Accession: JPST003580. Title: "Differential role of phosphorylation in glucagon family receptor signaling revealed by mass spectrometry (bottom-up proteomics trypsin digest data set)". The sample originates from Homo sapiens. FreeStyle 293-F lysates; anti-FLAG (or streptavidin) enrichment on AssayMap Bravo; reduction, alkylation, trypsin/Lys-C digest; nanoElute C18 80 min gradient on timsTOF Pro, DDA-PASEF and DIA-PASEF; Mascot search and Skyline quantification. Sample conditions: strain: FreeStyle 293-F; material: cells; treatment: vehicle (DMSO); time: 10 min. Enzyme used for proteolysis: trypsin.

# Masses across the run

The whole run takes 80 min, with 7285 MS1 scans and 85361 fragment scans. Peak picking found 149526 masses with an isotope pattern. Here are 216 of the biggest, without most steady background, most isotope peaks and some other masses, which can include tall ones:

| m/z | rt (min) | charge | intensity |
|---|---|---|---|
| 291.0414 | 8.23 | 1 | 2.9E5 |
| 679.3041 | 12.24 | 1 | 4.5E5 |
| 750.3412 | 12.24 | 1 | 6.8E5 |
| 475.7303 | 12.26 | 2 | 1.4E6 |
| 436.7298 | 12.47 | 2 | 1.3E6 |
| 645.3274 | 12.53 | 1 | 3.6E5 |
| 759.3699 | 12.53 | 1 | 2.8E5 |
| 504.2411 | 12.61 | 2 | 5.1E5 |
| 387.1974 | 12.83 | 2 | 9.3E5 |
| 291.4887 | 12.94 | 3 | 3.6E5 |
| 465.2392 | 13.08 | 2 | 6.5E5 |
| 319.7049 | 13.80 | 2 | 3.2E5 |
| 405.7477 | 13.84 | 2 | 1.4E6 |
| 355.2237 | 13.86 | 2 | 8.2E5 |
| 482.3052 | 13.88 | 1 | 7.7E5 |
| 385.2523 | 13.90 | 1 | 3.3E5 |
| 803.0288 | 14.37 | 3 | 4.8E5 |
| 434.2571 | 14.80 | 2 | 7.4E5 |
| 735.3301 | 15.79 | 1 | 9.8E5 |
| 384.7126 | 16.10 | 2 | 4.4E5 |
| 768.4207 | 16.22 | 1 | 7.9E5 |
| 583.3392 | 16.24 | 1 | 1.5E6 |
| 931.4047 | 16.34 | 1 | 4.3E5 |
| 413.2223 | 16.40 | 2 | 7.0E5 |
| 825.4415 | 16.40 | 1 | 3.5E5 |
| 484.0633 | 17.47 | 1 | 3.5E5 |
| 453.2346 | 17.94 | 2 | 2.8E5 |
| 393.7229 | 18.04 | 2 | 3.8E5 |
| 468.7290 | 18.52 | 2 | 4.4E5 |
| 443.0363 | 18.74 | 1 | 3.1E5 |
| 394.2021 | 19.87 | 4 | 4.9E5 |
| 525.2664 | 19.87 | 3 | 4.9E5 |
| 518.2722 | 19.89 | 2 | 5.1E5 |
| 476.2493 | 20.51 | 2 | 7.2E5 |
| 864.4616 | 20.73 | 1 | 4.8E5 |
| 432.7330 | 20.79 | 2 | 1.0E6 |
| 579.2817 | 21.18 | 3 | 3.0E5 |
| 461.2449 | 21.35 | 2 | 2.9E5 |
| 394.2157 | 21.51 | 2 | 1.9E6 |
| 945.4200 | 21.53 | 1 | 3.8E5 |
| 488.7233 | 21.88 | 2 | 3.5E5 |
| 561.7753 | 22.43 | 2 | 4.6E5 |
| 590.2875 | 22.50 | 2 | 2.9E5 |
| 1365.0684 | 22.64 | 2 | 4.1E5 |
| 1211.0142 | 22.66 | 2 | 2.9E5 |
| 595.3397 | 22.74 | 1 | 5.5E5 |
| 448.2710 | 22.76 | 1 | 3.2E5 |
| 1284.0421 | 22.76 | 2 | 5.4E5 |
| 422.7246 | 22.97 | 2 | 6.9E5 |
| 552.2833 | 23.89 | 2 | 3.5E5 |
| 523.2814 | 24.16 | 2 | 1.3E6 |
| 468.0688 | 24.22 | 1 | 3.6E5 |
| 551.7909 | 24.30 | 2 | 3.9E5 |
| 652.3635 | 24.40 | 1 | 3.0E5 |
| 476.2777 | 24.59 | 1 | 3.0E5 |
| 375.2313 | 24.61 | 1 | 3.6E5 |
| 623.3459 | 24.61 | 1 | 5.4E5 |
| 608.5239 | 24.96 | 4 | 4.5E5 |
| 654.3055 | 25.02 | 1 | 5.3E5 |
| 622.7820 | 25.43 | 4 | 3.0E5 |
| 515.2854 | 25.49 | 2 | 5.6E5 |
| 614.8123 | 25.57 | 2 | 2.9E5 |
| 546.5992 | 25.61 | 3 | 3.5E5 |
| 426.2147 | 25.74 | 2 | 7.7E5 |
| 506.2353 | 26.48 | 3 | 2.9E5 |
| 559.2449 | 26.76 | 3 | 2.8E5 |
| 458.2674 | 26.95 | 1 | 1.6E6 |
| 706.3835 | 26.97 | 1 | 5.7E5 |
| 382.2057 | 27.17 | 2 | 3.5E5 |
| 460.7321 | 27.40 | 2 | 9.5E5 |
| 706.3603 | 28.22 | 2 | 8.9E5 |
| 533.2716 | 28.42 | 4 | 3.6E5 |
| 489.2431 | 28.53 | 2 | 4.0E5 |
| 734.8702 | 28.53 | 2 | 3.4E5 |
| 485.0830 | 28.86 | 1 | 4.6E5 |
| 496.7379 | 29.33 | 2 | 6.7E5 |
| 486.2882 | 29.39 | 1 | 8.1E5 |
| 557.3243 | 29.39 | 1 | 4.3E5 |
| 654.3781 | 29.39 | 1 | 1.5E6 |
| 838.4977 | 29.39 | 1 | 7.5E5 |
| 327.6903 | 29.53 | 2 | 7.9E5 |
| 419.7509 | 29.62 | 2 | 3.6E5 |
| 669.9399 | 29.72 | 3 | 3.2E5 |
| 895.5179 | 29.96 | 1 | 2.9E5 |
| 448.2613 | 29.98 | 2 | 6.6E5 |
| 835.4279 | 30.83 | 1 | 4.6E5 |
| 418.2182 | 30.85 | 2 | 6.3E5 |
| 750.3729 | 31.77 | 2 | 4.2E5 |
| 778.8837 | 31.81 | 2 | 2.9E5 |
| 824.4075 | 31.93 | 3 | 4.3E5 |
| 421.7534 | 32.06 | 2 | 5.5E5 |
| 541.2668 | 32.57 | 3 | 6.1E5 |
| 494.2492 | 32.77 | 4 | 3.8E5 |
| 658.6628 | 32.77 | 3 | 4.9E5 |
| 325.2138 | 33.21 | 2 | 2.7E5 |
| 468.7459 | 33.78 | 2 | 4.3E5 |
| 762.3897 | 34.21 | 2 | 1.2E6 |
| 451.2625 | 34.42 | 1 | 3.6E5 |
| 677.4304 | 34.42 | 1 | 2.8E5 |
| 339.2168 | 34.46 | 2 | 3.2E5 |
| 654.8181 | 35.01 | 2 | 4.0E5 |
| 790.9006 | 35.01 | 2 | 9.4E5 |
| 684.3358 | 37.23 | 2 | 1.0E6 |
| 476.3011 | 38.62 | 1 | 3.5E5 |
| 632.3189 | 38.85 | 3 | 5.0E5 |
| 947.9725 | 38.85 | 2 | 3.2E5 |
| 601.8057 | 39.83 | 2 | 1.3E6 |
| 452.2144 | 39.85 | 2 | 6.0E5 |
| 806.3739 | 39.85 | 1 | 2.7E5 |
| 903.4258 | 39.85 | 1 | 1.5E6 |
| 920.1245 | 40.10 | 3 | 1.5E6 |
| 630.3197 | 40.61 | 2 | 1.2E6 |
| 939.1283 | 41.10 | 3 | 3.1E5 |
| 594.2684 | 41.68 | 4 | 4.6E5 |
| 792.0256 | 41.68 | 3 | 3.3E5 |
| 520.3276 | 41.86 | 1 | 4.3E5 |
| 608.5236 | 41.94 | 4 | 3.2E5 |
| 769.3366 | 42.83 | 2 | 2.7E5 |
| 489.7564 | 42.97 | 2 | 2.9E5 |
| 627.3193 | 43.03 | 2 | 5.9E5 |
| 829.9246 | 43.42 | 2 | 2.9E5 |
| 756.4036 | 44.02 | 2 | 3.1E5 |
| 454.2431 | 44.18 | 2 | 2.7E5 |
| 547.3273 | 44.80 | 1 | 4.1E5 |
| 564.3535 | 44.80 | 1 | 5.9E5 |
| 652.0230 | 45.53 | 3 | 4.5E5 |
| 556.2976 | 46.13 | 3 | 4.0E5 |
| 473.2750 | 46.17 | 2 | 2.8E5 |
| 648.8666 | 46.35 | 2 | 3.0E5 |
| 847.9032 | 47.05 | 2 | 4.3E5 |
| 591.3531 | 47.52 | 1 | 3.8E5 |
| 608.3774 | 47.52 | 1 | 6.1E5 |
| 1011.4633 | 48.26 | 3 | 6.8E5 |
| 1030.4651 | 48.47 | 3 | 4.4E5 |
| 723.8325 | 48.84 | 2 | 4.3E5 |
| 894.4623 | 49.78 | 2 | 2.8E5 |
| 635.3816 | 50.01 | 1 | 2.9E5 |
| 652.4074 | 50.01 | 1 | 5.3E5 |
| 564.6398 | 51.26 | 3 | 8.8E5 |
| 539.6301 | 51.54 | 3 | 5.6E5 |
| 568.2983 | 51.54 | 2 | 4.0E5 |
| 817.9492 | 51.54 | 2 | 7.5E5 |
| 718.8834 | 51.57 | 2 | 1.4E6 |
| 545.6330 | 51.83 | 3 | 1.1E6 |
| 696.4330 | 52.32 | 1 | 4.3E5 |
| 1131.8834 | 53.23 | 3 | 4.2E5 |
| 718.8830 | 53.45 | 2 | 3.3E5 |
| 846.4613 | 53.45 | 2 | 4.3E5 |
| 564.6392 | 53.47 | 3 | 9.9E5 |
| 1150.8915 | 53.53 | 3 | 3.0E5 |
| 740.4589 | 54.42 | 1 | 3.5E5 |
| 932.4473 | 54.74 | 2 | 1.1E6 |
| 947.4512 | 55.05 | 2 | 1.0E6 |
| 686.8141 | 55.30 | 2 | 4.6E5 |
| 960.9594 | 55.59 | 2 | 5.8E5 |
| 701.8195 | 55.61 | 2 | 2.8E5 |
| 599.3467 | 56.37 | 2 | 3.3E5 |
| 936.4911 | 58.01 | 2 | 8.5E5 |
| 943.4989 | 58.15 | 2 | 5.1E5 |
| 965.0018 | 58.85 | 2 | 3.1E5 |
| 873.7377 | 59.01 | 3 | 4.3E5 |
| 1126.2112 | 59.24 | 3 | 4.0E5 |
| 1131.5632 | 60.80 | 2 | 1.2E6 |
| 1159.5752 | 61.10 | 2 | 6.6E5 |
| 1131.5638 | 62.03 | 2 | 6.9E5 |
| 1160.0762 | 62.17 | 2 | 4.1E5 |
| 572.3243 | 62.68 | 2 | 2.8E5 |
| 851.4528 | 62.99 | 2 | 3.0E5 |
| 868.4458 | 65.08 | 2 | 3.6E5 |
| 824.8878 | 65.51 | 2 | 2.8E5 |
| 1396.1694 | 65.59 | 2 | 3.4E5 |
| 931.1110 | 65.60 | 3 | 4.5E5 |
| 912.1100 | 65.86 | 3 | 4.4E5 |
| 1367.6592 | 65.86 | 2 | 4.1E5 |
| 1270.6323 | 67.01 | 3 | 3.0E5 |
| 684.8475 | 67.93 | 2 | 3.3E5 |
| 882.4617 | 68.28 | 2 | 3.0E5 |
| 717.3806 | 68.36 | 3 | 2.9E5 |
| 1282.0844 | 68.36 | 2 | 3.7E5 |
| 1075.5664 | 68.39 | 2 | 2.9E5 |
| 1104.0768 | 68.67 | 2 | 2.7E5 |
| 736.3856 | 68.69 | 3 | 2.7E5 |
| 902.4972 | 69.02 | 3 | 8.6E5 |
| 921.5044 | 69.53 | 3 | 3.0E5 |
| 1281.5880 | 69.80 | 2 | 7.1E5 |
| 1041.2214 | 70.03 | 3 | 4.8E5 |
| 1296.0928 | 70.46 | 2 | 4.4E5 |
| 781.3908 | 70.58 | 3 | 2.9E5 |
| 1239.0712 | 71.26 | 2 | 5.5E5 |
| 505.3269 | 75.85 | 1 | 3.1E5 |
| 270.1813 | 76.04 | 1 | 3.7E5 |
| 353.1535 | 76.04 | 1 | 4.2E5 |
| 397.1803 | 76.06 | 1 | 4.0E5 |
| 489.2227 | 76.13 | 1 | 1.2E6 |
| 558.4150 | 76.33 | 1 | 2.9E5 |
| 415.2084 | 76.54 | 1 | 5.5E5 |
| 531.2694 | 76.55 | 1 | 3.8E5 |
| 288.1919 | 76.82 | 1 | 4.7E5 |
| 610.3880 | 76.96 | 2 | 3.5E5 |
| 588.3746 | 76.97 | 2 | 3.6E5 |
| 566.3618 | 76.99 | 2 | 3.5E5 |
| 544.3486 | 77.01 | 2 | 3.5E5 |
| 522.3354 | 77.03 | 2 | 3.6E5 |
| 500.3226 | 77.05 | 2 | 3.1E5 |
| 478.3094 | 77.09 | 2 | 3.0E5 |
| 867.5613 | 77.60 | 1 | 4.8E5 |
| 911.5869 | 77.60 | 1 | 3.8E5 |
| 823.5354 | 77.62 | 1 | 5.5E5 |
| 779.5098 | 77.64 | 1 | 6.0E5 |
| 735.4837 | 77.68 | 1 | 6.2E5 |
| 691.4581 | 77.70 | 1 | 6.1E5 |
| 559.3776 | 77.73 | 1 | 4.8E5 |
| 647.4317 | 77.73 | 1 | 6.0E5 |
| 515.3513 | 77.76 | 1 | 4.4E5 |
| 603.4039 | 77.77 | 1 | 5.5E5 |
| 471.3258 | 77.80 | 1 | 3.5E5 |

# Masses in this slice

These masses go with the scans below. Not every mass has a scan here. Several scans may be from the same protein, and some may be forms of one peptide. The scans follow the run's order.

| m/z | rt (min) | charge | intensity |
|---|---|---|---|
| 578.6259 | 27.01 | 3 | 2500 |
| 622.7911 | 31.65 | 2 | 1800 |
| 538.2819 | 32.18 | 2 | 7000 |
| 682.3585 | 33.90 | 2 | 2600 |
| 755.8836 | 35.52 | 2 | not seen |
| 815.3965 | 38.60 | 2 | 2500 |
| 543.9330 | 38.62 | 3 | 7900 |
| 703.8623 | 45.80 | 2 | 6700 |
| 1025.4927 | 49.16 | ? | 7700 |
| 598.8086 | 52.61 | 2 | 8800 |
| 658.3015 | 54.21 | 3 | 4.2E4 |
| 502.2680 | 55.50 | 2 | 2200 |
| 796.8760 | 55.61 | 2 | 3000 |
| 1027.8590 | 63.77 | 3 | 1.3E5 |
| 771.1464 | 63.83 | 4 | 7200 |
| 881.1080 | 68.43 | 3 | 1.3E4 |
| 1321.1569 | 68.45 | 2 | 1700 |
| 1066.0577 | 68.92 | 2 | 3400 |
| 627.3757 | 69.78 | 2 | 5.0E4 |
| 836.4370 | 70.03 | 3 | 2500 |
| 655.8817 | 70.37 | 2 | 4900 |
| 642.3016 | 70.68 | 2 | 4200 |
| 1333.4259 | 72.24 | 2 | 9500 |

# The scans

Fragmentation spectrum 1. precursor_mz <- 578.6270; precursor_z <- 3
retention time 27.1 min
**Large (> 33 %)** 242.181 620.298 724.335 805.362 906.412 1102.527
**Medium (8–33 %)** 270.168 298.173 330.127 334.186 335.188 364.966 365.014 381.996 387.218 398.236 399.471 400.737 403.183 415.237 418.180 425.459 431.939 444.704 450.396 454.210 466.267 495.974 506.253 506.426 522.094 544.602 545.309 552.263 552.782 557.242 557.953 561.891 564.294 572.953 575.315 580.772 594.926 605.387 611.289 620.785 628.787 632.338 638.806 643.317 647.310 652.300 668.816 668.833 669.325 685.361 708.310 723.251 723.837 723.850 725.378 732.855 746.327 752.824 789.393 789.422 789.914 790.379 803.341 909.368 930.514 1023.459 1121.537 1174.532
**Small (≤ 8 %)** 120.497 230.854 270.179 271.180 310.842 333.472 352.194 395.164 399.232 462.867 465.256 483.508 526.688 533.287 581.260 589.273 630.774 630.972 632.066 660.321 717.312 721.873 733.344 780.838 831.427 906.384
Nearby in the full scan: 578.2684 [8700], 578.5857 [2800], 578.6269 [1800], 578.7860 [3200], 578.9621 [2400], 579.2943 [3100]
Putative peptide: (+57.02)-VLQPHPVTPSDTETR
Confidence: high
Fragment ions: 506.253 (y4); 708.310 (y6); 805.362 (y7); 403.183 (y7^2); 906.412 (y8); 1102.527 (y10); 620.298 (y11^2); 668.816 (y12^2); 732.855 (y13^2); 789.393 (y14^2); 270.179 (b2); 398.236 (b3); 465.256 (b8^2); 444.704 (y8-H2O^2); 611.289 (y11-H2O^2); 723.850 (y13-H2O^2); 724.335 (y13-NH3^2); 242.181 (a2); 572.953 (prec-NH3^3); 298.173 (int. PVT); 334.186 (int. HPV)

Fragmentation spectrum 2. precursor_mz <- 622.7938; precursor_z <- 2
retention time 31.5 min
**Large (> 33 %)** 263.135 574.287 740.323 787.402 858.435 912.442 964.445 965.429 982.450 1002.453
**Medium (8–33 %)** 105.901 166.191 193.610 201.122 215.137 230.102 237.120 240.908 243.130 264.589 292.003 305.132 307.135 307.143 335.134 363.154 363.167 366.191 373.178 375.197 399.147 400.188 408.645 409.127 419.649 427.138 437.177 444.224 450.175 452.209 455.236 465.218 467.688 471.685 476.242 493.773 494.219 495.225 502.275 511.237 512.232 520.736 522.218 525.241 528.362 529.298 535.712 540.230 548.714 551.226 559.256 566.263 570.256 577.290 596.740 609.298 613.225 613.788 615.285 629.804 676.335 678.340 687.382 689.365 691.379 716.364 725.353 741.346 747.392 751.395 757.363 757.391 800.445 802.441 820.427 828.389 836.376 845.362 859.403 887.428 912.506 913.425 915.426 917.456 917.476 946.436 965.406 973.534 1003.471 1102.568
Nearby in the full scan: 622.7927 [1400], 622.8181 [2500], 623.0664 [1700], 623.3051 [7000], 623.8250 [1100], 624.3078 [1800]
Putative peptide: EISSAAAHSQPF
Confidence: very high
Fragment ions: 263.135 (y2); 615.285 (y5); 757.363 (y7); 828.389 (y8); 915.426 (y9); 1002.453 (y10); 243.130 (b2); 559.256 (b6); 982.450 (b10); 740.323 (y7-NH3); 836.376 (b9-H2O); 964.445 (b10-H2O); 965.429 (b10-NH3); 215.137 (a2); 613.788 (prec-H2O^2)

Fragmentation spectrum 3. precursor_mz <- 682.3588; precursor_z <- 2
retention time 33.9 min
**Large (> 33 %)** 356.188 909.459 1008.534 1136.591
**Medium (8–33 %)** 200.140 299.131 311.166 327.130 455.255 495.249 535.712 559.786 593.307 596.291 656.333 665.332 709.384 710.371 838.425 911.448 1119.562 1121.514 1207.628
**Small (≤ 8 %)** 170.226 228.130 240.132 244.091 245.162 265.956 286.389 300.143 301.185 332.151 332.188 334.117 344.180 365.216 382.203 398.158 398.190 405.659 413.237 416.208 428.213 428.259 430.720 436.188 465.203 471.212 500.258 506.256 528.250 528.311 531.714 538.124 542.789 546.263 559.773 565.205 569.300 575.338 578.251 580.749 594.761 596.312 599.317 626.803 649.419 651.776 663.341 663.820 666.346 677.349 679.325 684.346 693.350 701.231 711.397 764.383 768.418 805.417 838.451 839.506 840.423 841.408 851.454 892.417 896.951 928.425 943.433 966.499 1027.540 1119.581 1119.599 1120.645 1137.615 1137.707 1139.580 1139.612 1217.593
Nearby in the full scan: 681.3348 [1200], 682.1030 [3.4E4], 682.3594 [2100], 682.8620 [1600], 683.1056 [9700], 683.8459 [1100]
Putative peptide: (+57.02)-VAQVAEITYGQK
Confidence: high
Fragment ions: 332.188 (y3); 495.249 (y4); 596.312 (y5); 709.384 (y6); 838.425 (y7); 909.459 (y8); 1008.534 (y9); 1136.591 (y10); 1207.628 (y11); 228.130 (b2); 356.188 (b3); 455.255 (b4); 768.418 (b7); 1217.593 (b11); 892.417 (y8-NH3); 1119.562 (y10-NH3); 559.786 (y10-H2O^2); 851.454 (b8-H2O); 200.140 (a2); 344.180 (int. EIT); 413.237 (int. VAEI); 428.213 (int. QVAE)

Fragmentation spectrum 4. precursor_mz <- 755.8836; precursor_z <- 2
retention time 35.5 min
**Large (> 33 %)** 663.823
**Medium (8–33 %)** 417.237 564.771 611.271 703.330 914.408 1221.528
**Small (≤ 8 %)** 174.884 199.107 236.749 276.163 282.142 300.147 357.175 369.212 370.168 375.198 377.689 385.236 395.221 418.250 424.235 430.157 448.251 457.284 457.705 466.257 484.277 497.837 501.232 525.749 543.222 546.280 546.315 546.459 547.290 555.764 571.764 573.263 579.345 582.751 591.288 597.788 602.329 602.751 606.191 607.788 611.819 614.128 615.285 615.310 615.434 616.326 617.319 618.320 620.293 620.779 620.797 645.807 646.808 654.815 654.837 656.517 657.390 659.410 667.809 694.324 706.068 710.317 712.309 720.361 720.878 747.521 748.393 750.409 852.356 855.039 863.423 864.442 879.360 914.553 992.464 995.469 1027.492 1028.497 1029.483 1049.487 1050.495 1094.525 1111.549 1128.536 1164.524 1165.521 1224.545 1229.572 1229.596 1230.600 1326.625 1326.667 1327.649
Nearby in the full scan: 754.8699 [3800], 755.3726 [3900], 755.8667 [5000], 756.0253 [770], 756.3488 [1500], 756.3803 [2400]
Putative peptide: ALPTTIC(+57.02)HAELER
Confidence: very high
Fragment ions: 417.237 (y3); 546.280 (y4); 617.319 (y5); 377.689 (y6^2); 914.408 (y7); 457.705 (y7^2); 1027.492 (y8); 1128.536 (y9); 564.771 (y9^2); 1229.596 (y10); 615.310 (y10^2); 1326.667 (y11); 663.823 (y11^2); 720.361 (y12^2); 484.277 (b5); 1094.525 (b10); 555.764 (y9-H2O^2); 654.815 (y11-H2O^2); 466.257 (b5-H2O); 579.345 (b6-H2O); 199.107 (int. PT); 573.263 (int. PTTIC(+57.02)); 1028.497 (y8+i)

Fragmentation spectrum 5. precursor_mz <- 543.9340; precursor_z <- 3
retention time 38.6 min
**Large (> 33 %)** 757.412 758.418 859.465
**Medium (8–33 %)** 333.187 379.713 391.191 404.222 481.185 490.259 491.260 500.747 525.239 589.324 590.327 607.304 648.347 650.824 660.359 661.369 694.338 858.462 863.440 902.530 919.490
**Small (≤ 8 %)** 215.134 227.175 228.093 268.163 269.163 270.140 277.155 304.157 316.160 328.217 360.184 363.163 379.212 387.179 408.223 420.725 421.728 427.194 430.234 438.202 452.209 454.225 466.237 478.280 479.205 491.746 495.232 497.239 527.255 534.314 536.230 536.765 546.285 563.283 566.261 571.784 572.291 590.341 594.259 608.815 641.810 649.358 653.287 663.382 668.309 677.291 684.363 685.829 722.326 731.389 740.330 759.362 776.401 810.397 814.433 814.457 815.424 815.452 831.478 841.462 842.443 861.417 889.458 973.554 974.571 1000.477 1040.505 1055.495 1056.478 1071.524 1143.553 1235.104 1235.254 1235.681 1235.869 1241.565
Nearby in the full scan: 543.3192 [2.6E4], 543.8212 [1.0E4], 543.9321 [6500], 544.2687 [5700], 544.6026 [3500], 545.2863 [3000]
Putative peptide: EISSAAAHSQPFAWK
Confidence: high
Fragment ions: 333.187 (y2); 404.222 (y3); 648.347 (y5); 776.401 (y6); 863.440 (y7); 1000.477 (y8); 500.747 (y8^2); 1071.524 (y9); 571.784 (y10^2); 607.304 (y11^2); 650.824 (y12^2); 694.338 (y13^2); 316.160 (y2-NH3); 759.362 (y6-NH3); 491.746 (y8-H2O^2); 527.255 (y9-H2O^2); 563.283 (y10-NH3^2); 641.810 (y12-H2O^2); 685.829 (y13-NH3^2); 215.134 (a2); 572.291 (y10^2+i)
Apparently also in the isolation window: LITPAVVSER (2+, m/z 542.82): 227.175 (b2); 304.157 (y2); 328.217 (b3); 391.191 (y3); 490.259 (y4); 589.324 (y5); 660.359 (y6); 757.412 (y7); 858.462 (y8)

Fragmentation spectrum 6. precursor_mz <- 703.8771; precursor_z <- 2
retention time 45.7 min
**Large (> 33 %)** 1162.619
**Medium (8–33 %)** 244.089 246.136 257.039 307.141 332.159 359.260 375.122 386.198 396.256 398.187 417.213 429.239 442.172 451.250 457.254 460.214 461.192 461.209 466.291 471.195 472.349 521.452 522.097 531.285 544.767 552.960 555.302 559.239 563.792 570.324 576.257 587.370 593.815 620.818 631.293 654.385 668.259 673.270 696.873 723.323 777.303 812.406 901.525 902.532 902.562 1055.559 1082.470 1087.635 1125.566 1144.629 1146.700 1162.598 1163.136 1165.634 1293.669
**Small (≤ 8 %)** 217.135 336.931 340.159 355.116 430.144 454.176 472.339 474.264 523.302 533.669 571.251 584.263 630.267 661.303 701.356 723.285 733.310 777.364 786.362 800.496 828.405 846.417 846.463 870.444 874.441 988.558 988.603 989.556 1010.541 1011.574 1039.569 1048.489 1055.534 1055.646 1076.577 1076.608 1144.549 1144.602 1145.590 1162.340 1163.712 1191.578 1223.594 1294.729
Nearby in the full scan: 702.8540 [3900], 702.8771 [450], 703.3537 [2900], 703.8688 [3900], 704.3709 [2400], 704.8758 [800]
Putative peptide: IMSSSTNVDLLVK
Confidence: very high
Fragment ions: 359.260 (y3); 472.349 (y4); 587.370 (y5); 901.525 (y8); 988.558 (y9); 1162.619 (y11); 1293.669 (y12); 332.159 (b3); 1048.489 (b10); 1144.602 (y11-H2O); 1145.590 (y11-NH3); 1144.549 (b11-NH3); 217.135 (a2)

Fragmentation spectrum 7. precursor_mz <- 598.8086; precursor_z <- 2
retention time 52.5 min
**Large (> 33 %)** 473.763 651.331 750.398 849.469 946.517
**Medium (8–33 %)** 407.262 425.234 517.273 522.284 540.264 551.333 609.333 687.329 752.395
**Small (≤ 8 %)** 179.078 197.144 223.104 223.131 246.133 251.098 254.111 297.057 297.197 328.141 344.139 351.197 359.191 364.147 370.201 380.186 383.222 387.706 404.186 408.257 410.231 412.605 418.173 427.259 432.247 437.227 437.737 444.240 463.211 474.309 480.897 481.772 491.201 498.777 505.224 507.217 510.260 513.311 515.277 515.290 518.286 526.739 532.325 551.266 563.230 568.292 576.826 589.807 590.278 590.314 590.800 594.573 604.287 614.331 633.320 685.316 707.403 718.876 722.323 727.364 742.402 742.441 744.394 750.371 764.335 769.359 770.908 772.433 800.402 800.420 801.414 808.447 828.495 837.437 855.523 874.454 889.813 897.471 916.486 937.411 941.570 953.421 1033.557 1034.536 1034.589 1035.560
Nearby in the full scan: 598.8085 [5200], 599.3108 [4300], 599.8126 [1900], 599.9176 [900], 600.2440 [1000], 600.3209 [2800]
Putative peptide: YSPVVEDFIK
Confidence: very high
Fragment ions: 407.262 (y3); 522.284 (y4); 651.331 (y5); 750.398 (y6); 849.469 (y7); 425.234 (y7^2); 946.517 (y8); 473.763 (y8^2); 1033.557 (y9); 517.273 (y9^2); 251.098 (b2); 937.411 (b8); 633.320 (y5-H2O); 223.104 (a2); 589.807 (prec-H2O^2); 505.224 (int. EDFI); 540.264 (int. PVVED); 687.329 (int. PVVEDF)

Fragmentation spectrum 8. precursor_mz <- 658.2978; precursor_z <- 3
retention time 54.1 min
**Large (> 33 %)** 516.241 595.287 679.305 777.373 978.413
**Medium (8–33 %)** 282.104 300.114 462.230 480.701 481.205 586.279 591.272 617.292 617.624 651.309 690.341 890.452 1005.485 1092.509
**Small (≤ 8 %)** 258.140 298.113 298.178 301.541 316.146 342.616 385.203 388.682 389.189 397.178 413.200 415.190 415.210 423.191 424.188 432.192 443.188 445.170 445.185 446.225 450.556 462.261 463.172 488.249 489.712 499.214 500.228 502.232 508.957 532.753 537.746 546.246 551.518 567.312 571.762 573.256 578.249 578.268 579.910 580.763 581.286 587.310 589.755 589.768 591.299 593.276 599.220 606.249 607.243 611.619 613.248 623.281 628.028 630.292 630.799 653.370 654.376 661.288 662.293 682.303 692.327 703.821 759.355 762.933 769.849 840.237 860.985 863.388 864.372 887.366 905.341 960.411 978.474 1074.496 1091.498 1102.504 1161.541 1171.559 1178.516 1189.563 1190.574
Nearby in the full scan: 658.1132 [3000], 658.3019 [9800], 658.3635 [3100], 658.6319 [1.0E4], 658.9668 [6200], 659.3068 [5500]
Putative peptide: no peptide assigned

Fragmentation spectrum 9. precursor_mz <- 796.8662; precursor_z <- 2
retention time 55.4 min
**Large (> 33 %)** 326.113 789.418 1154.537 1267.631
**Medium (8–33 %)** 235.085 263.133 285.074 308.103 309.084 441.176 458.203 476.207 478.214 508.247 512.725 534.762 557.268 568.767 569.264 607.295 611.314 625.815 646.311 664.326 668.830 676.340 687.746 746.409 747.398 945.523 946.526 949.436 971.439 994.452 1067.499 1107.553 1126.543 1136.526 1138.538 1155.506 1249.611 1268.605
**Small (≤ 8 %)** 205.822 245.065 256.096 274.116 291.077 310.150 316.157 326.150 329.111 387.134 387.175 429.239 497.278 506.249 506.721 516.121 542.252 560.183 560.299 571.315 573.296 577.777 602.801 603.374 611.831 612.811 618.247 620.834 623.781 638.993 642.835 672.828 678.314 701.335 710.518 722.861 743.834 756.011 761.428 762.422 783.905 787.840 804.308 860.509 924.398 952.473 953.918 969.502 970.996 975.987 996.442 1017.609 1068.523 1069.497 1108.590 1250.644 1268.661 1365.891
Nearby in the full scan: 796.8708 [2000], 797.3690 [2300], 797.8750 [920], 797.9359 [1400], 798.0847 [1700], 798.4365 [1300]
Putative peptide: IQEHPAIYDSIC(+57.02)F
Confidence: very high
Fragment ions: 326.113 (y2); 804.308 (y6); 508.247 (b4); 676.340 (b6); 789.418 (b7); 952.473 (b8); 1067.499 (b9); 1154.537 (b10); 577.777 (b10^2); 1267.631 (b11); 308.103 (y2-H2O); 1136.526 (b10-H2O); 568.767 (b10-H2O^2); 569.264 (b10-NH3^2); 1249.611 (b11-H2O); 625.815 (b11-NH3^2); 761.428 (a7); 1126.543 (a10)

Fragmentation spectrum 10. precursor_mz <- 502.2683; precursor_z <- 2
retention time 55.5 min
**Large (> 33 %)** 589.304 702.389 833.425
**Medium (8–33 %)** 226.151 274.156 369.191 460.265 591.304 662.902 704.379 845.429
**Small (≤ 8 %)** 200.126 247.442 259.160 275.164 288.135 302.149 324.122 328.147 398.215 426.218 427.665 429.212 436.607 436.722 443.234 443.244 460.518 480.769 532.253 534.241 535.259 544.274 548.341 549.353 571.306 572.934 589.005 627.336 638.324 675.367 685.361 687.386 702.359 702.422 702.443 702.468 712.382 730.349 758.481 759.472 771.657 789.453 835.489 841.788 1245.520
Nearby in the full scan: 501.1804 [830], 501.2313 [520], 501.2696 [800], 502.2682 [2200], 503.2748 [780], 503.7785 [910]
Putative peptide: (+57.02)-LMLEWVR
Confidence: high
Fragment ions: 460.265 (y3); 589.304 (y4); 702.389 (y5); 833.425 (y6); 302.149 (b2); 544.274 (b4); 730.349 (b5); 443.244 (y3-NH3); 685.361 (y5-NH3); 274.156 (a2); 702.359 (a5)

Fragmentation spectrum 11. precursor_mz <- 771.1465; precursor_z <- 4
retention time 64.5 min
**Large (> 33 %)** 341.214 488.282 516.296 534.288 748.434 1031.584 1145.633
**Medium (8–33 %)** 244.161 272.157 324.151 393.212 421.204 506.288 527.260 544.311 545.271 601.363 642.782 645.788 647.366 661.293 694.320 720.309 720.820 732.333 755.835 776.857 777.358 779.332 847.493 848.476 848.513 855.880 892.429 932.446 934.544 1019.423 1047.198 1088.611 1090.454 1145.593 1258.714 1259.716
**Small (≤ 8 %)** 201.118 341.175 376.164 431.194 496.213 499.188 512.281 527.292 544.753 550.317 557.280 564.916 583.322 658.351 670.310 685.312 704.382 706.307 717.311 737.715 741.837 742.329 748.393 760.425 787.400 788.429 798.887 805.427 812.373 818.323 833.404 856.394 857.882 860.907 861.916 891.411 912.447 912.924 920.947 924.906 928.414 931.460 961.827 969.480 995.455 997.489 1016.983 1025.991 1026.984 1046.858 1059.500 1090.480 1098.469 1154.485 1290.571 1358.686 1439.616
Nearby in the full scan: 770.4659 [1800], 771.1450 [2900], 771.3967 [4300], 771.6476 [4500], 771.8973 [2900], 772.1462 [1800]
Putative peptide: TVAPSTC(+57.02)SKPTC(+57.02)PPPELLGGPSVFIFPPK
Confidence: very high
Fragment ions: 244.161 (y2); 341.214 (y3); 488.282 (y4); 601.363 (y5); 748.434 (y6); 847.493 (y7); 934.544 (y8); 1031.584 (y9); 516.296 (y9^2); 1088.611 (y10); 1145.633 (y11); 1258.714 (y12); 201.118 (b2); 272.157 (b3); 557.280 (b6); 717.311 (b7); 932.446 (b9); 1290.571 (b12); 645.788 (b12^2); 694.320 (b13^2); 855.880 (b16^2); 912.447 (b17^2); 997.489 (b19^2); 1025.991 (b20^2); 685.312 (b13-H2O^2); 1016.983 (b20-H2O^2); 324.151 (int. PPE); 376.164 (int. C(+57.02)SK); 421.204 (int. PPPE); 534.288 (int. PPPEL); 544.311 (int. PSVFI); 550.317 (int. PPELL); 661.293 (int. PSTC(+57.02)SK); 1259.716 (y12+i)

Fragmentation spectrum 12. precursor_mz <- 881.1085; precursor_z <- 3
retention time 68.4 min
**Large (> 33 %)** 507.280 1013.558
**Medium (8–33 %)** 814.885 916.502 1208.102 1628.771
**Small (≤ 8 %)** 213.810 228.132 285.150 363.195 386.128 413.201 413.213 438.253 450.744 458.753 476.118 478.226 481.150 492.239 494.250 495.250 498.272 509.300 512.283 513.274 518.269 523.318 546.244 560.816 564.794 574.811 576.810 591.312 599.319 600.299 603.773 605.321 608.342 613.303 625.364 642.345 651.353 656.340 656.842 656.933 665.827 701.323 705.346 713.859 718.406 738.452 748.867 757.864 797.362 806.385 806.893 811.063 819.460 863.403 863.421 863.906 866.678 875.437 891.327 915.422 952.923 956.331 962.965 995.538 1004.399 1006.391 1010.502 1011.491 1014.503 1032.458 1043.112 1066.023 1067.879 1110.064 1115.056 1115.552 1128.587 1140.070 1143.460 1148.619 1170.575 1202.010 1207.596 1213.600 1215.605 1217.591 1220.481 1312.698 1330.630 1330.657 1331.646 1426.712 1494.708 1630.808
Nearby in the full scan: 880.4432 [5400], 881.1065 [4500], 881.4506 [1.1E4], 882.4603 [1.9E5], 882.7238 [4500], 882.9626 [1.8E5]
Putative peptide: NLGQVLLHC(+57.02)LYDSDPPTLLETSR
Confidence: very high
Fragment ions: 363.195 (y3); 492.239 (y4); 605.321 (y5); 718.406 (y6); 819.460 (y7); 916.502 (y8); 458.753 (y8^2); 1013.558 (y9); 507.280 (y9^2); 1128.587 (y10); 564.794 (y10^2); 1215.605 (y11); 1330.657 (y12); 665.827 (y12^2); 1115.056 (y19^2); 1207.596 (y21^2); 228.132 (b2); 285.150 (b3); 413.213 (b4); 512.283 (b5); 625.364 (b6); 738.452 (b7); 438.253 (b8^2); 518.269 (b9^2); 1148.619 (b10); 574.811 (b10^2); 656.340 (b11^2); 1426.712 (b12); 713.859 (b12^2); 1628.771 (b14); 814.885 (b14^2); 863.421 (b15^2); 1140.070 (b20^2); 995.538 (y9-H2O); 498.272 (y9-H2O^2); 599.319 (y11-H2O^2); 1170.575 (y20-NH3^2); 495.250 (b5-NH3); 608.342 (b6-NH3); 705.346 (b12-NH3^2); 748.867 (b13-NH3^2); 806.385 (b14-NH3^2); 1010.502 (b18-NH3^2); 875.437 (prec-NH3^3); 806.893 (b14-NH3^2+i); 1115.552 (y19^2+i)

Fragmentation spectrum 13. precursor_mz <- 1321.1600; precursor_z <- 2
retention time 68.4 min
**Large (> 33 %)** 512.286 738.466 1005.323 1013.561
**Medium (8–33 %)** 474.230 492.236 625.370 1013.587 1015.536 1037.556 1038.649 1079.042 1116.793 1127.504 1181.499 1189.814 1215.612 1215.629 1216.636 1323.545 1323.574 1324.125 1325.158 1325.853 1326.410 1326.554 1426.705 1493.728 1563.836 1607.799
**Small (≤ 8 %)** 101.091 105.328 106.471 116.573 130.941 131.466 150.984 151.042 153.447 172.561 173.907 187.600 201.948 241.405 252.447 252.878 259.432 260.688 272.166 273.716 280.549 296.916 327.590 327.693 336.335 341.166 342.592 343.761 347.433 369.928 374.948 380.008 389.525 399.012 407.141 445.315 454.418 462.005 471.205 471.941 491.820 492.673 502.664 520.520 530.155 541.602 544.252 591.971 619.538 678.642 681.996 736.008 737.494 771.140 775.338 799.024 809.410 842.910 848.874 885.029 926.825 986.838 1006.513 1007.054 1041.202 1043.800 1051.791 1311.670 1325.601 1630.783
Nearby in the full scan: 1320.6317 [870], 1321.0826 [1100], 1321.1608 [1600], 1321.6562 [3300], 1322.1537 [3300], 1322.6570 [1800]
The same neutral mass as scan 12, at another charge and at about the same time. The peaks in common include that scan's b5, b6, b12, y4, y9 and y11.
Putative peptide: NLGQVLLHC(+57.02)LYDSDPPTLLETSR
Confidence: high
Fragment ions: 492.236 (y4); 1013.561 (y9); 1215.629 (y11); 1493.728 (y13); 512.286 (b5); 625.370 (b6); 1311.670 (b11); 1426.705 (b12); 474.230 (y4-H2O); 1216.636 (y11+i)

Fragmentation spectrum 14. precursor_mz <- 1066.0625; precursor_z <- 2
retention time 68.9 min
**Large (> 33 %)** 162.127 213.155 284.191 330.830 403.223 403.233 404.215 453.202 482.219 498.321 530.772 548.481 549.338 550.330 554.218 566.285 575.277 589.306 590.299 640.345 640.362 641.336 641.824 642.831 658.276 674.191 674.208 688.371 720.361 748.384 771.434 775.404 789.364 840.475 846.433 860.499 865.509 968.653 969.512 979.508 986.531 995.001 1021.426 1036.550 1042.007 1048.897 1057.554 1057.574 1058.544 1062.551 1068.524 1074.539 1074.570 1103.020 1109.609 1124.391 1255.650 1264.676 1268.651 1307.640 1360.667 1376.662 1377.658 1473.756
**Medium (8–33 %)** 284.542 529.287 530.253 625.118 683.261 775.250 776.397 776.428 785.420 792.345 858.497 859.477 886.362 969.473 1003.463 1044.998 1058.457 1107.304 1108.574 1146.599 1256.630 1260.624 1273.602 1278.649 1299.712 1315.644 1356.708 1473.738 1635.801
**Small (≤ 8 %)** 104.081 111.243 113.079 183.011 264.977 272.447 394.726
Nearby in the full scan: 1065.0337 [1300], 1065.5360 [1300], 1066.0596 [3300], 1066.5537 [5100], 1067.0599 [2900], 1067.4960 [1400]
Putative peptide: (+57.02)-LLLTC(+57.02)LSQAEVASVWVER
Confidence: moderate
Fragment ions: 403.233 (y3); 589.306 (y4); 688.371 (y5); 775.404 (y6); 846.433 (y7); 1074.570 (y9); 1360.667 (y12); 1473.756 (y13); 284.191 (b2); 498.321 (b4); 771.434 (b6); 986.531 (b8); 1057.574 (b9); 1356.708 (b12); 1255.650 (y11-H2O); 1256.630 (y11-NH3); 640.345 (b5-H2O); 840.475 (b7-H2O); 969.512 (b8-NH3); 1268.651 (b11-NH3); 1057.554 (prec-NH3^2)

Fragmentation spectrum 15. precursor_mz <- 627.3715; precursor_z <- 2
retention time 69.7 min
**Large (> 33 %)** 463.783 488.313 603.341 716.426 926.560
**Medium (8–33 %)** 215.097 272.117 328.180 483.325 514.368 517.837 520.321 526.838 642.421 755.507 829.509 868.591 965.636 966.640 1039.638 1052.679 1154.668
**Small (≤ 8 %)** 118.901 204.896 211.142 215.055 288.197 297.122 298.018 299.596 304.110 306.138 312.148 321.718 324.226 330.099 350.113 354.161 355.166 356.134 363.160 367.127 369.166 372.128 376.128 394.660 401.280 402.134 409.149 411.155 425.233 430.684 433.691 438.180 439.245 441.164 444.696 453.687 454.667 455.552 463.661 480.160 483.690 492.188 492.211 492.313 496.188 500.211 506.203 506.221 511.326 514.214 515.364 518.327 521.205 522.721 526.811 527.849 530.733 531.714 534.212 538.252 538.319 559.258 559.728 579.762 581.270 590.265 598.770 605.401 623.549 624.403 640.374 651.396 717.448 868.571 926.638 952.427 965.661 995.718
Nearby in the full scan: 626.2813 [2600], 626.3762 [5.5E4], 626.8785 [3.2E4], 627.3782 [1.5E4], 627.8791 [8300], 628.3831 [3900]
Putative peptide: VDLPLIDSLIR
Confidence: very high
Fragment ions: 288.197 (y2); 401.280 (y3); 488.313 (y4); 603.341 (y5); 716.426 (y6); 829.509 (y7); 926.560 (y8); 463.783 (y8^2); 1039.638 (y9); 520.321 (y9^2); 1154.668 (y10); 215.097 (b2); 328.180 (b3); 425.233 (b4); 538.319 (b5); 651.396 (b6); 511.326 (y9-H2O^2); 211.142 (int. LP); 324.226 (int. LPL)
Apparently also in the isolation window: TTSPILQLLLR (2+, m/z 627.89): 514.368 (y4); 642.421 (y5); 755.507 (y6); 868.591 (y7); 965.636 (y8)

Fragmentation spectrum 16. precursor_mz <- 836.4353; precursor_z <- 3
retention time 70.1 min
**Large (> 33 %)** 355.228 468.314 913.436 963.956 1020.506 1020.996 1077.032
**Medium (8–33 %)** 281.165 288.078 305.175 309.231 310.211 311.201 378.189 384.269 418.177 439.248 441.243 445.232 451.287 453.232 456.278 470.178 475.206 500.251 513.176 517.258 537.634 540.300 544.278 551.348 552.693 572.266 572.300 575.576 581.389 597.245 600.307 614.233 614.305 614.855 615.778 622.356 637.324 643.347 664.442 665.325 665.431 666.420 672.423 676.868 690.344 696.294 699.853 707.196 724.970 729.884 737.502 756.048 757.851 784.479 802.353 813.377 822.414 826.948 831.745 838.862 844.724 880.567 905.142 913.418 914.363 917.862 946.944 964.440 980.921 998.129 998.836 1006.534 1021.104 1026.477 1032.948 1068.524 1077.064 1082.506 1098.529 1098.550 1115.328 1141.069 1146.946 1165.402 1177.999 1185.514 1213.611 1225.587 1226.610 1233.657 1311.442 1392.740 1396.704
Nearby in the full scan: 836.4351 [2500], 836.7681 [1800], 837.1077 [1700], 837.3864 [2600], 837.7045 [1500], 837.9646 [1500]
Putative peptide: ILQLLTTVDDGIQAIVHC(+57.02)PDTGK
Confidence: high
Fragment ions: 305.175 (y3); 517.258 (y5); 913.418 (y8); 1225.587 (y11); 813.377 (y15^2); 913.436 (y17^2); 963.956 (y18^2); 1020.506 (y19^2); 1077.032 (y20^2); 1141.069 (y21^2); 355.228 (b3); 468.314 (b4); 581.389 (b5); 1068.524 (y20-NH3^2); 451.287 (b4-NH3); 664.442 (b6-H2O); 288.078 (int. DDG); 456.278 (int. QLLT)

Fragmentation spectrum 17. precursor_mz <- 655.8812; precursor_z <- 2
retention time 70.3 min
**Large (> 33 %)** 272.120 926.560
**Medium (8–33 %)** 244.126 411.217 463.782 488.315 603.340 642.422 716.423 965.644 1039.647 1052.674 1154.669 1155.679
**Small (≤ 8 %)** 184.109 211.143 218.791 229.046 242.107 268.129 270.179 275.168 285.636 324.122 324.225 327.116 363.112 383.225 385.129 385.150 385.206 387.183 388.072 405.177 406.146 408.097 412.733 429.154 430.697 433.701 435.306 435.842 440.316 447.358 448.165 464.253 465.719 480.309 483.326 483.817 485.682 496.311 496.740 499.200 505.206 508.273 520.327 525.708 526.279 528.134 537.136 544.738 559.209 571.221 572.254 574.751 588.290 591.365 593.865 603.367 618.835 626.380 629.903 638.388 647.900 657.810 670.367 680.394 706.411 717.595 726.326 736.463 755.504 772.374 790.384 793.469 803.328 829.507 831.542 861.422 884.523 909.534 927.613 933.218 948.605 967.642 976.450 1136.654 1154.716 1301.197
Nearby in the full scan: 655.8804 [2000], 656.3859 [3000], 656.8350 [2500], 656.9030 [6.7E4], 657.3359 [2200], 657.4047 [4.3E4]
Against scan 15, the neutral mass is about 57.02 Da heavier. Shared peaks include that scan's y5, y6, y7, y8, y8^2, y9, y9^2 and y10. Shifted by that mass: scan 15's b2 to 272.120, b3 to 385.206.
Putative peptide: (+57.02)-VDLPLIDSLIR
Confidence: high
Fragment ions: 488.315 (y4); 603.340 (y5); 716.423 (y6); 829.507 (y7); 926.560 (y8); 463.782 (y8^2); 1039.647 (y9); 520.327 (y9^2); 1154.669 (y10); 272.120 (b2); 385.206 (b3); 1136.654 (b10); 909.534 (y8-NH3); 464.253 (b4-H2O); 244.126 (a2); 211.143 (int. LP); 324.225 (int. LPL); 526.279 (int. PLIDS); 1155.679 (y10+i)

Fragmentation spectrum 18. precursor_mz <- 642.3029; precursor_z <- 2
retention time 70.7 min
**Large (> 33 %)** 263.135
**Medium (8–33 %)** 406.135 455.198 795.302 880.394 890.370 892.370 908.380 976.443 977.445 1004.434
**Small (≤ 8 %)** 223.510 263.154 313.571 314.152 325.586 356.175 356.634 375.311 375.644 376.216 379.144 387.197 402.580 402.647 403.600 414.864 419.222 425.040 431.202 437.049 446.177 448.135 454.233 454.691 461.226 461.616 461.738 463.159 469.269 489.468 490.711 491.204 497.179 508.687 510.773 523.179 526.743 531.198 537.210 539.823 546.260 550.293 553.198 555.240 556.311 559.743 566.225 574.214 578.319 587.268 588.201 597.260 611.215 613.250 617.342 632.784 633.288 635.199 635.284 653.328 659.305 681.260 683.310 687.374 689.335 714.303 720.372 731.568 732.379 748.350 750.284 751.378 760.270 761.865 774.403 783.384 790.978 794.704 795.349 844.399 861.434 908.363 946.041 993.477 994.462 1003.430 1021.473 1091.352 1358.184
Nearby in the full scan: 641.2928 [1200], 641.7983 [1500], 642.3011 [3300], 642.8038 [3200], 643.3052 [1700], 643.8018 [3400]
Putative peptide: C(+57.02)SSAFQNLLPF
Confidence: very high
Fragment ions: 263.135 (y2); 376.216 (y3); 406.135 (b4); 553.198 (b5); 681.260 (b6); 795.302 (b7); 908.380 (b8); 1021.473 (b9); 861.434 (y7-NH3); 890.370 (b8-H2O); 1004.434 (b9-NH3); 633.288 (prec-H2O^2); 469.269 (int. QNLL)

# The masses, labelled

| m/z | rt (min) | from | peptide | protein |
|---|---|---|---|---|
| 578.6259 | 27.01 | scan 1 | (+57.02)-VLQPHPVTPSDTETR | GEMIN4 |
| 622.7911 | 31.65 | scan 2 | EISSAAAHSQPF | GEMIN4 |
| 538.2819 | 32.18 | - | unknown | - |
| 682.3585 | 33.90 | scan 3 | (+57.02)-VAQVAEITYGQK | ERLIN2 |
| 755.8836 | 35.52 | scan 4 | ALPTTIC(+57.02)HAELER | GEMIN4 |
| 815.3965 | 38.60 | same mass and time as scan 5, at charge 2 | EISSAAAHSQPFAWK | GEMIN4 |
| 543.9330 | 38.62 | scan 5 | EISSAAAHSQPFAWK | GEMIN4 |
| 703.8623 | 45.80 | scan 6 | IMSSSTNVDLLVK | SAAL1 |
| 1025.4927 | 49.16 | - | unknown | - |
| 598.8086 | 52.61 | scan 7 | YSPVVEDFIK | SAAL1 |
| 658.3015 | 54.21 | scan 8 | unknown | - |
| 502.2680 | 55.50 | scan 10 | (+57.02)-LMLEWVR | SAAL1 |
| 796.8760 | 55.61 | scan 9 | IQEHPAIYDSIC(+57.02)F | SAAL1 |
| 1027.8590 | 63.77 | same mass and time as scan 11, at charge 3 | TVAPSTC(+57.02)SKPTC(+57.02)PPPELLGGPSVFIFPPK | - |
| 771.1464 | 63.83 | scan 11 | TVAPSTC(+57.02)SKPTC(+57.02)PPPELLGGPSVFIFPPK | - |
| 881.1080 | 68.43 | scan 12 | NLGQVLLHC(+57.02)LYDSDPPTLLETSR | SAAL1 |
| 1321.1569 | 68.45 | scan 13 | NLGQVLLHC(+57.02)LYDSDPPTLLETSR | SAAL1 |
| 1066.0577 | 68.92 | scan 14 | (+57.02)-LLLTC(+57.02)LSQAEVASVWVER (uncertain) | SAAL1, if the peptide is right |
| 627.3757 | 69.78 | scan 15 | VDLPLIDSLIR | SAAL1 |
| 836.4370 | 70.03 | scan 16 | ILQLLTTVDDGIQAIVHC(+57.02)PDTGK | SAAL1 |
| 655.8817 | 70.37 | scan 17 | (+57.02)-VDLPLIDSLIR | SAAL1 |
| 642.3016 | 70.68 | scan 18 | C(+57.02)SSAFQNLLPF | SAAL1 |
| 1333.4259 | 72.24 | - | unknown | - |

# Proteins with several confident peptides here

- Scans 1, 2, 4 and 5: 4 peptides of Gem-associated protein 4 (GEMIN4, P57678). These scans cover residues 52-66, 77-91 and 131-143 of its 1058 residues.
- Scans 6, 7, 9, 10, 12, 13, 15, 16, 17 and 18: 8 peptides of Protein SAAL1 (SAAL1, Q96ER3). These scans cover residues 136-158, 177-202, 217-223, 270-292, 348-358 and 430-450 of its 474 residues. Scan 14 may belong here too.